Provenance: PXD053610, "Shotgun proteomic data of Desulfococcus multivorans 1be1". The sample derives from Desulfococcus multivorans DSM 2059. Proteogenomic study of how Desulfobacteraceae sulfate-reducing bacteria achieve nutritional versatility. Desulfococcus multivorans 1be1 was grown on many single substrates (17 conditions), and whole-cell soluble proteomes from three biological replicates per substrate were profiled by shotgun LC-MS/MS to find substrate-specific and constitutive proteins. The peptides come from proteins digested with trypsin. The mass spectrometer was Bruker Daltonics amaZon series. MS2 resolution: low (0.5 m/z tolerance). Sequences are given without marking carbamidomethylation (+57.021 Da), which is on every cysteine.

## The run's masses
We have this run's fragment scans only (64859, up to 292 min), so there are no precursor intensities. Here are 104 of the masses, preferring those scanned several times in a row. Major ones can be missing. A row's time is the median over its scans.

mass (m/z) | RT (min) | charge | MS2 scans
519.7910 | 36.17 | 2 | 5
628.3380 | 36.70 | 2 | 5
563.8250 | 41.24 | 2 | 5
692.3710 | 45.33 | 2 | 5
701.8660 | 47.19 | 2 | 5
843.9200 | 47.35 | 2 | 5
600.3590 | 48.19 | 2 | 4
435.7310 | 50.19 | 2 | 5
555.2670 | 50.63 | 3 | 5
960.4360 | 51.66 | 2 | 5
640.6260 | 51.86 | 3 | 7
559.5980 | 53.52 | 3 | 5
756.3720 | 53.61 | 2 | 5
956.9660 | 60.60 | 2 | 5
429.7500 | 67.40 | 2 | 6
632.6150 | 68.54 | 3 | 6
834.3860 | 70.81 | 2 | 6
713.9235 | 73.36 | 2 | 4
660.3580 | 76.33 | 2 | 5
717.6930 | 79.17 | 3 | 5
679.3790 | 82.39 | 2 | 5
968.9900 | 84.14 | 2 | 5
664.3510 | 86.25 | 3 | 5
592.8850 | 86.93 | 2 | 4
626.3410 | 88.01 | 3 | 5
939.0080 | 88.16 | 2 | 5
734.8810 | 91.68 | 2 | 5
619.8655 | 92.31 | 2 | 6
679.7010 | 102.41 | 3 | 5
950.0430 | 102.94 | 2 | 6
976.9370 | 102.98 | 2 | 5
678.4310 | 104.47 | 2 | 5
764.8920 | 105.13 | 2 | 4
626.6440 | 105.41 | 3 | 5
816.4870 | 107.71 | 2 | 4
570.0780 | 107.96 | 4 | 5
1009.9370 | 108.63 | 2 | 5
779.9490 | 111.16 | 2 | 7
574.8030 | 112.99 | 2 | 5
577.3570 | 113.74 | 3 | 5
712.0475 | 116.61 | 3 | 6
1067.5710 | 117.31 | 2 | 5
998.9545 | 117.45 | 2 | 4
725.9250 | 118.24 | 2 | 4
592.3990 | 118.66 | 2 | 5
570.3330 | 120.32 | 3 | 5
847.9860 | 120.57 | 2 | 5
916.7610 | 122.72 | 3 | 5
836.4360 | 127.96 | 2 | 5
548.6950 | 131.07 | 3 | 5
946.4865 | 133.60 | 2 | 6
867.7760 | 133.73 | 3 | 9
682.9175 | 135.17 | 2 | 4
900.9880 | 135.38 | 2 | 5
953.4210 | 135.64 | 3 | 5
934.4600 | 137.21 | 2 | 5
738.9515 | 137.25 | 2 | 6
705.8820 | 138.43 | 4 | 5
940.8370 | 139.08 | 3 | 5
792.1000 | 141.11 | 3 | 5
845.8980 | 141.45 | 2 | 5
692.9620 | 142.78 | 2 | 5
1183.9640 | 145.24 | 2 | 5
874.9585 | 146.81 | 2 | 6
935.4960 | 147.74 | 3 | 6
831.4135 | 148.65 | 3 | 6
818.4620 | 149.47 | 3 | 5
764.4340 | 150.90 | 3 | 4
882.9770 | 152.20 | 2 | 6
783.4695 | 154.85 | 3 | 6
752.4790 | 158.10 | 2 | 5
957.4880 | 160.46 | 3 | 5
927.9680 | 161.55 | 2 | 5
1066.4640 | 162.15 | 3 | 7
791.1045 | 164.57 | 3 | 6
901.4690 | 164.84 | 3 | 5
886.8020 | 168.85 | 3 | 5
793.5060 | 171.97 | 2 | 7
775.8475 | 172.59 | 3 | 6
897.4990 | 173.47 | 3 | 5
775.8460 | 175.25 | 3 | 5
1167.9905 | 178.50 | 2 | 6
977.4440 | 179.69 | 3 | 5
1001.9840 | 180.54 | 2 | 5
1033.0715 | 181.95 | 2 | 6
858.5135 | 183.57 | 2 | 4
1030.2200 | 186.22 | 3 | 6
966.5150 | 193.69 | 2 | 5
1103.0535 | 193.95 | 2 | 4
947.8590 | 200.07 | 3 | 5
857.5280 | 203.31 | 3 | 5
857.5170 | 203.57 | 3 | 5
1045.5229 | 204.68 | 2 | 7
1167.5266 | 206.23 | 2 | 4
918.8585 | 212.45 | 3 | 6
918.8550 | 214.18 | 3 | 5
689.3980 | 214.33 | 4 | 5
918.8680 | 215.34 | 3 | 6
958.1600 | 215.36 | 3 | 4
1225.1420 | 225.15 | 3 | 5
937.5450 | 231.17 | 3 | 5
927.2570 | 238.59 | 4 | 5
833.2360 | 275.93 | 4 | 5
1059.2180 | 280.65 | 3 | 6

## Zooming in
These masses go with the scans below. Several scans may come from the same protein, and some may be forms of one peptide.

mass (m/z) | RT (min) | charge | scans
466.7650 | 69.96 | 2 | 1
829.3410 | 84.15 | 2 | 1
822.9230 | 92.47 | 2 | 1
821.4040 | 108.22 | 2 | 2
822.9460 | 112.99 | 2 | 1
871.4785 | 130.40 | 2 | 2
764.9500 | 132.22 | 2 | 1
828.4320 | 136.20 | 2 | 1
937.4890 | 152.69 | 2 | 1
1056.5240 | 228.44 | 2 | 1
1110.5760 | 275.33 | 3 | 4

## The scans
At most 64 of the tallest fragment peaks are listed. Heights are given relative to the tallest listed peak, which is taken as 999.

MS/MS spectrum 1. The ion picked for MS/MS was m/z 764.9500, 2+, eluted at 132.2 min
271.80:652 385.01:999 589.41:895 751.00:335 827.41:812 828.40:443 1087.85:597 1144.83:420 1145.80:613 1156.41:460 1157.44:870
Interpreted peaks:
ion	m/z
y10+	1087.85
y11+	1144.83
b2+	271.80
b3+	385.01
b11+	1156.41
Sequence: DRIGSVAEITNILK - possible
From: Putative signal transduction protein with CBS domain containing protein (dsmv_3068, S7UTE0), if the peptide is right

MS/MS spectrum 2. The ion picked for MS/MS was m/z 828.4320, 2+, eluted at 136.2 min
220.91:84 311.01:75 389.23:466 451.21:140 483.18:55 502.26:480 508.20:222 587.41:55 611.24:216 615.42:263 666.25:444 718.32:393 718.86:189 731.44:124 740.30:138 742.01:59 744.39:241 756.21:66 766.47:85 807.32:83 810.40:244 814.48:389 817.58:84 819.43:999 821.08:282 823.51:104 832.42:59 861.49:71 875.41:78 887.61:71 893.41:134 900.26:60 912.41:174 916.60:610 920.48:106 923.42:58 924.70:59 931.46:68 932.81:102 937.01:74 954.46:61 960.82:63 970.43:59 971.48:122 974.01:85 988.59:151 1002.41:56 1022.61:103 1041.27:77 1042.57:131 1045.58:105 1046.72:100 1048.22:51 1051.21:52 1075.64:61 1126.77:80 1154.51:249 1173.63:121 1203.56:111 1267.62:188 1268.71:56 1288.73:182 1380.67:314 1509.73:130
Interpreted peaks:
ion	m/z
y3+	389.23
y4+	502.26
y5+	615.42
y6+	744.39
y8+	916.60
y9+	1045.58
y10+	1173.63
y10++	587.41
y11+	1288.73
y12++	718.32
b4+	483.18
b5+	611.24
b6+	740.30
b8+	912.41
b9+	1041.27
b10+	1154.51
b11+	1267.62
b12+	1380.67
b13+	1509.73
precursor-H2O++	819.43
b11+ 13C	1268.71
Sequence: GYFDQETAEILIEK - confident
From: Carboxyl transferase (dsmv_1458, S7VEX8)

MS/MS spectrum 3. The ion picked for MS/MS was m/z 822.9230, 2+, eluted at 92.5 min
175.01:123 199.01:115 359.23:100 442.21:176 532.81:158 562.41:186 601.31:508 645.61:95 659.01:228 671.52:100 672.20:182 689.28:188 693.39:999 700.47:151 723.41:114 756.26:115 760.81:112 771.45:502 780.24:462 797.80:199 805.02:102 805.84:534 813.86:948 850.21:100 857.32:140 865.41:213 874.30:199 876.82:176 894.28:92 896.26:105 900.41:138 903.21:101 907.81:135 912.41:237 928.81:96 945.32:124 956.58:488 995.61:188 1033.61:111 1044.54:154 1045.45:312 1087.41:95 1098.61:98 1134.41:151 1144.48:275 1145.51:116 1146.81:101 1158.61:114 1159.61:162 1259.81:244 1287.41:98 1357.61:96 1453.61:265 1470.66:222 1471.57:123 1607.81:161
Interpreted peaks:
ion	m/z
y1+	175.01
y3+	359.23
y5+	601.31
y6+	700.47
y7+	771.45
y9+	956.58
y10+	1087.41
y11+	1144.48
y13++	693.39
b6+	689.28
b8+	874.30
b9+	945.32
b10+	1044.54
b11+	1158.61
b13+	1357.61
b14+	1470.66
b6-NH3+	672.20
b8-NH3+	857.32
b14-NH3+	1453.61
precursor-H2O++	813.86
y11+ 13C	1145.51
b14+ 13C	1471.57
Sequence: MQQLGMGQAVNQALR - confident
From: Transketolase domain-containing protein (dsmv_2674, S7TQ40)

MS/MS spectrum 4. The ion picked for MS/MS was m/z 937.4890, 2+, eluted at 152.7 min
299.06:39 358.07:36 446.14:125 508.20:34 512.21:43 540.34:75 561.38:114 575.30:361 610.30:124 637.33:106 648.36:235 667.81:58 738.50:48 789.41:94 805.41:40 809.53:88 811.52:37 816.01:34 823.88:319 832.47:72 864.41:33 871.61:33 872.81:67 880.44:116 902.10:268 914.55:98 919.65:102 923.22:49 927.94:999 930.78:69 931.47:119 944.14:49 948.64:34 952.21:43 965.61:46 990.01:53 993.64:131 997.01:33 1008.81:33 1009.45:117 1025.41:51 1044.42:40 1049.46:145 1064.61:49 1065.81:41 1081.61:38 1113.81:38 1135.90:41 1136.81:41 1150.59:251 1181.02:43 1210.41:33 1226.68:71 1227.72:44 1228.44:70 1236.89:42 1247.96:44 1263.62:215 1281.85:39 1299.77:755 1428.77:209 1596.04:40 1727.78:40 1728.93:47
Interpreted peaks:
ion	m/z
y5+	561.38
y6+	648.36
y8+	832.47
y12+	1299.77
y15++	823.88
b3+	299.06
b5+	575.30
b8+	914.55
b11+	1226.68
b16+	1727.78
y12-H2O+	1281.85
b4+ or y4+	446.14
y13+ or b13+	1428.77
b11+ 13C	1227.72
b16+ 13C	1728.93
Sequence: INAFEPEIQALSDDALK - confident
From: Protein translocase subunit SecA (secA, S7U779)

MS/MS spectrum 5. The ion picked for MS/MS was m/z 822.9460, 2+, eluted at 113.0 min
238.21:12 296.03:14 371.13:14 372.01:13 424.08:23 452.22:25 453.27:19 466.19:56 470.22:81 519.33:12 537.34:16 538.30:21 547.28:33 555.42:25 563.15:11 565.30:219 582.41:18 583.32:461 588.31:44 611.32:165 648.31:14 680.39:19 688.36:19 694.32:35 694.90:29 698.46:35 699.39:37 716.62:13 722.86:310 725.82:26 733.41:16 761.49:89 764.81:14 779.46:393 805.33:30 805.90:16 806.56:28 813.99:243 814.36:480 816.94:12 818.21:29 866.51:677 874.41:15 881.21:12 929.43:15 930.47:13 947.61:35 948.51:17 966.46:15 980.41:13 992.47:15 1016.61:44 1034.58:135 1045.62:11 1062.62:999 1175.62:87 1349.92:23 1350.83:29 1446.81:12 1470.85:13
Interpreted peaks:
ion	m/z
y5+	611.32
y6+	698.46
y8+	866.51
y10+	1062.62
y11+	1175.62
y11++	588.31
y13++	694.32
y14++	722.86
b5+	470.22
b6+	583.32
b8+	779.46
b11+	1034.58
b15+	1470.85
b5-H2O+	452.22
b6-H2O+	565.30
b8-H2O+	761.49
b11-H2O+	1016.61
a6+	555.42
precursor-H2O++	814.36
Sequence: VTGPDIPVPASPPLER - confident
From: Transketolase domain-containing protein (dsmv_2674, S7TQ40)

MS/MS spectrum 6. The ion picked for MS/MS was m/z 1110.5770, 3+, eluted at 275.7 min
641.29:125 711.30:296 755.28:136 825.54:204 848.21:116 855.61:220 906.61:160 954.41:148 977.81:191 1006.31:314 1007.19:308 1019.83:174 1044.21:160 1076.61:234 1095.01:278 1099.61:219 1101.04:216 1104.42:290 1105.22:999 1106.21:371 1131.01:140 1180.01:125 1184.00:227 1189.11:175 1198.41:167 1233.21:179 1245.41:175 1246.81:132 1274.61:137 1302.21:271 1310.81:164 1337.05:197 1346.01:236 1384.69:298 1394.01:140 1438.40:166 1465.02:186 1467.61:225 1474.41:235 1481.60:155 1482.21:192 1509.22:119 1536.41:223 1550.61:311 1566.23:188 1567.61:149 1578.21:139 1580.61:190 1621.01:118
Interpreted peaks:
ion	m/z
y7+	711.30
y19++	1019.83
y22++	1184.00
y23++	1233.21
y28++	1509.22
y28+++	1006.31
y29+++	1044.21
b15+	1621.01
b25++	1346.01
b28++	1481.60
b30++	1578.21
b20-H2O++	1095.01
y16++ or y24+++	855.61
Sequence: SIISYDSVVQSILNTAEKEEADLIAIASHGR - probable
From: UspA domain-containing protein (dsmv_1965, S7TWQ8)

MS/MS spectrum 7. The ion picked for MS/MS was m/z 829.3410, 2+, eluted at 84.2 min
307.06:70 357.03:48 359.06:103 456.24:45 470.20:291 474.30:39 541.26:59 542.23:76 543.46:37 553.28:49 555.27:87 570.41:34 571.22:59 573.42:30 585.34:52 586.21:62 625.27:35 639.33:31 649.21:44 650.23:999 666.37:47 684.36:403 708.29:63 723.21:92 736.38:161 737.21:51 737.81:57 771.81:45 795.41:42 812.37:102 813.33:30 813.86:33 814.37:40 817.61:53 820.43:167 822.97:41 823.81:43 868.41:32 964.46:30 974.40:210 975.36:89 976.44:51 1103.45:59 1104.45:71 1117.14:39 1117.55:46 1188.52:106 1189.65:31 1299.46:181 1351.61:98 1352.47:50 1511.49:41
Interpreted peaks:
ion	m/z
y2+	307.06
y3+	470.20
y4+	541.26
y6+	814.37
y7+	974.40
y8+	1103.45
y10+	1299.46
y10++	650.23
y12++	736.38
y13++	771.81
b4+	359.06
b5+	456.24
b6+	555.27
b7+	684.36
b10+	1117.55
b11+	1188.52
b12+	1351.61
b13+	1511.49
b7-H2O+	666.37
precursor-H2O++	820.43
y7+ 13C	975.36
b11+ 13C	1189.65
b12+ 13C	1352.47
Sequence: DAGDPVECCLAYCK - confident
From: imidazole glycerol-phosphate synthase (dsmv_0903, S7U6A6)

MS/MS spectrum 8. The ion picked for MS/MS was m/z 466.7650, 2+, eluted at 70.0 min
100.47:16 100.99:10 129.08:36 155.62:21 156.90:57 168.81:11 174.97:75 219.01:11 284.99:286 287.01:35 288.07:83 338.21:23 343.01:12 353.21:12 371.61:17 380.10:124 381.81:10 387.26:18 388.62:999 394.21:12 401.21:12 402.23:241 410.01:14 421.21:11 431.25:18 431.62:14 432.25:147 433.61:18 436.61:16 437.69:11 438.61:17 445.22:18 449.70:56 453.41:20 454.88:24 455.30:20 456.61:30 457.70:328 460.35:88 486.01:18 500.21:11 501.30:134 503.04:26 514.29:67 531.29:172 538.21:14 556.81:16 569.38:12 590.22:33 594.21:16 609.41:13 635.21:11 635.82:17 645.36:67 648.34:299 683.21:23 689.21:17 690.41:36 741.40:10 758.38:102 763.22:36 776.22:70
Interpreted peaks:
ion	m/z
y1+	174.97
y2+	288.07
y3+	402.23
y4+	501.30
y5+	648.34
y6+	776.22
y6++	388.62
b3+	284.99
b4+	432.25
b5+	531.29
b6+	645.36
b7+	758.38
b5-NH3+	514.29
a2+	129.08
precursor-H2O++	457.70
Sequence: GVQFVNIR - confident
From: imidazole glycerol-phosphate synthase (dsmv_0903, S7U6A6)

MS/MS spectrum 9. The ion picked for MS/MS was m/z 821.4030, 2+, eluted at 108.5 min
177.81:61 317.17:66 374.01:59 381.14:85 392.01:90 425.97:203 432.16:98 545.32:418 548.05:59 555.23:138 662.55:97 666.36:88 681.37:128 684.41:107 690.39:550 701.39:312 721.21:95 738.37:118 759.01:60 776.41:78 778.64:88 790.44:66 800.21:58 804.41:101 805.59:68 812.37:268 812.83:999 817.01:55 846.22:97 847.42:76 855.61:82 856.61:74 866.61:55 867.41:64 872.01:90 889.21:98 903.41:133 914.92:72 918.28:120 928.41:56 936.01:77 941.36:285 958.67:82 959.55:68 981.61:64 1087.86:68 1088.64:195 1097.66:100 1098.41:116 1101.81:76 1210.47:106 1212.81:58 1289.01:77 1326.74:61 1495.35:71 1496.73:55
Interpreted peaks:
ion	m/z
y3+	317.17
y4+	432.16
y5+	545.32
y7+	701.39
y9+	958.67
y12++	690.39
b3+	425.97
b4+	555.23
b7+	941.36
b9+	1097.66
b10+	1210.47
y12-H2O++	681.37
b5-H2O+	666.36
b5+ or y7-NH3+	684.41
precursor-H2O++	812.83
Sequence: YVYEEEQGVLDGLK - confident
From: Carboxyl transferase (dsmv_1458, S7VEX8)

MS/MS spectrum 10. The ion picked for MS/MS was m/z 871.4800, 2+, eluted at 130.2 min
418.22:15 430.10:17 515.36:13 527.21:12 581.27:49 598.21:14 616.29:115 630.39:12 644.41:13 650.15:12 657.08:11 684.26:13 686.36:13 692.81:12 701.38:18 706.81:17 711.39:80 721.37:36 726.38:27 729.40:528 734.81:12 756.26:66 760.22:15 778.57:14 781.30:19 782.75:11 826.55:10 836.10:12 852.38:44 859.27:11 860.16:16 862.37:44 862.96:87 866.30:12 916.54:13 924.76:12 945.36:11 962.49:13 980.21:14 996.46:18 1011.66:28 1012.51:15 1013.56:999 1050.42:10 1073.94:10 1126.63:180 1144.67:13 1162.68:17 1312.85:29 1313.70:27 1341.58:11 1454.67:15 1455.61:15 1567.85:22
Interpreted peaks:
ion	m/z
y9+	1013.56
y10+	1126.63
y11+	1312.85
y13++	721.37
y14++	756.26
b6+	616.29
b7+	729.40
b10+	1011.66
b15+	1567.85
b7-H2O+	711.39
precursor-H2O++	862.37
b10+ 13C	1012.51
Sequence: VMAGAWLPGQSENILR - confident
From: Carboxyl transferase (dsmv_1458, S7VEX8)

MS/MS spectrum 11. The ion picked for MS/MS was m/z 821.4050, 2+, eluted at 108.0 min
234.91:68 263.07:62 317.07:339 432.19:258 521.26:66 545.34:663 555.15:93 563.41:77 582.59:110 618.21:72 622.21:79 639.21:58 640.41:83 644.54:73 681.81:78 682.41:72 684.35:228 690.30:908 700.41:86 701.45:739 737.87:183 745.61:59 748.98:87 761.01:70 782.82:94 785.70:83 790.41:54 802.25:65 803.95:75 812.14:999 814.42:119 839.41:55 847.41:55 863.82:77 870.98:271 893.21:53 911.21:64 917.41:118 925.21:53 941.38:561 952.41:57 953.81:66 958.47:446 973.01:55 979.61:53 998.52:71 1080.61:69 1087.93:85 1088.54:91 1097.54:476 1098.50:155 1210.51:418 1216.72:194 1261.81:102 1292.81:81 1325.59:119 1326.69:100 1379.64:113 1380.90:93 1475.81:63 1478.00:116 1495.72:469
Same precursor as scan 9 and at about the same time. Shared peaks include scan 9's b9+, b10+, y3+, y4+, y5+, y7+, y9+ and y12++.
Interpreted peaks:
ion	m/z
y3+	317.07
y4+	432.19
y5+	545.34
y6+	644.54
y7+	701.45
y9+	958.47
y11+	1216.72
y12+	1379.64
y12++	690.30
b2+	263.07
b4+	555.15
b7+	941.38
b8+	998.52
b9+	1097.54
b10+	1210.51
b11+	1325.59
b13+	1495.72
b5+ or y7-NH3+	684.35
precursor-H2O++	812.14
b9+ 13C	1098.50
b11+ 13C	1326.69
Sequence: YVYEEEQGVLDGLK - confident
From: Carboxyl transferase (dsmv_1458, S7VEX8)

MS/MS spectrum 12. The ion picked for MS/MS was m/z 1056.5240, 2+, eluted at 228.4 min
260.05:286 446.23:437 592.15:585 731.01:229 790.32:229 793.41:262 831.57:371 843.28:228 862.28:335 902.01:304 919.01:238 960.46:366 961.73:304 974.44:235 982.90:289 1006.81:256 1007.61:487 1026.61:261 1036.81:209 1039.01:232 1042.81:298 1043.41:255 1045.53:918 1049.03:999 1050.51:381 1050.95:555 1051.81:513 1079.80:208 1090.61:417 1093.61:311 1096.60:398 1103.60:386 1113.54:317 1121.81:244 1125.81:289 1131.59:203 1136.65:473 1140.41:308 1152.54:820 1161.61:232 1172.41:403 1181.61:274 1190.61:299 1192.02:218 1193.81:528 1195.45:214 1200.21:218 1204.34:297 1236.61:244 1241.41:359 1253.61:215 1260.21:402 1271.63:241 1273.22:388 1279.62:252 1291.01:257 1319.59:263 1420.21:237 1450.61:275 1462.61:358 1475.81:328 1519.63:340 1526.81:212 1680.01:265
Interpreted peaks:
ion	m/z
y2+	260.05
y4+	446.23
y7+	793.41
y10+	1152.54
b9+	790.32
b11+	960.46
b13+	1190.61
b14+	1319.59
b16+	1519.63
b10-H2O+	843.28
Sequence: TGGFAGEVAAVVMEEAFADLK - possible
From: Transketolase domain-containing protein (dsmv_2674, S7TQ40), if the peptide is right

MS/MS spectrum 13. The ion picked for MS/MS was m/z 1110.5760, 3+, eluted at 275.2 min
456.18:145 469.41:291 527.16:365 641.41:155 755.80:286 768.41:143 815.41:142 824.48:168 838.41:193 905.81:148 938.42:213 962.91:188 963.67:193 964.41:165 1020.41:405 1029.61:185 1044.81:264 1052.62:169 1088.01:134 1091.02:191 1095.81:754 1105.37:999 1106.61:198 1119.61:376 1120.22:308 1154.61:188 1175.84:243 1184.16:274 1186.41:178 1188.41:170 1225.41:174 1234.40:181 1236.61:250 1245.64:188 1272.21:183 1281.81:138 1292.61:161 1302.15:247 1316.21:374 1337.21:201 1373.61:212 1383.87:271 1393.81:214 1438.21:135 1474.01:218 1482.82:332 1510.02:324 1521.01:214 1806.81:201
Interpreted peaks:
ion	m/z
y4+	456.18
y5+	527.16
y8+	824.48
y9++	469.41
y10+	1052.62
y14+	1510.02
y17++	905.81
y18++	962.91
y21++	1119.61
y26++	1383.87
b9+	964.41
b12+	1292.61
b27++	1438.21
Sequence: SIISYDSVVQSILNTAEKEEADLIAIASHGR - probable
From: UspA domain-containing protein (dsmv_1965, S7TWQ8)

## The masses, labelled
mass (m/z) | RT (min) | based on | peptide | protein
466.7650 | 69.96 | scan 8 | GVQFVNIR | imidazole glycerol-phosphate synthase (S7U6A6)
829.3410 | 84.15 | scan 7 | DAGDPVECCLAYCK | imidazole glycerol-phosphate synthase (S7U6A6)
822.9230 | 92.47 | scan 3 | MQQLGMGQAVNQALR | Transketolase domain-containing protein (S7TQ40)
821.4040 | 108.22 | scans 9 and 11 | YVYEEEQGVLDGLK | Carboxyl transferase (S7VEX8)
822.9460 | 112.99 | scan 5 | VTGPDIPVPASPPLER | Transketolase domain-containing protein (S7TQ40)
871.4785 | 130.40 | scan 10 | VMAGAWLPGQSENILR | Carboxyl transferase (S7VEX8)
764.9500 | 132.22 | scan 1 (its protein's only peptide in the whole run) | DRIGSVAEITNILK (uncertain) | Putative signal transduction protein with CBS domain containing protein (S7UTE0), if the peptide is right (rests on one peptide)
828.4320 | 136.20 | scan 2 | GYFDQETAEILIEK | Carboxyl transferase (S7VEX8)
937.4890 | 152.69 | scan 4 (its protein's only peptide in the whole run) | INAFEPEIQALSDDALK | secA (rests on one peptide)
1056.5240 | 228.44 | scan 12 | TGGFAGEVAAVVMEEAFADLK (only a guess) | Transketolase domain-containing protein (S7TQ40), if the peptide is right
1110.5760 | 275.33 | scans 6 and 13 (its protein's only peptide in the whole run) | SIISYDSVVQSILNTAEKEEADLIAIASHGR | UspA domain-containing protein (S7TWQ8) (rests on one peptide)

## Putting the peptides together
- Scans 2, 9, 10 and 11: 3 peptides of Carboxyl transferase (dsmv_1458, S7VEX8). These scans cover residues 119-134, 232-245 and 269-282 of its 581 residues.
- Scans 3 and 5: 2 peptides of Transketolase domain-containing protein (dsmv_2674, S7TQ40). These scans cover residues 1-15 and 293-308 of its 325 residues. Scan 12 may belong here too.
- Scans 7 and 8: 2 peptides of imidazole glycerol-phosphate synthase (dsmv_0903, S7U6A6). These scans cover residues 19-40 of its 251 residues.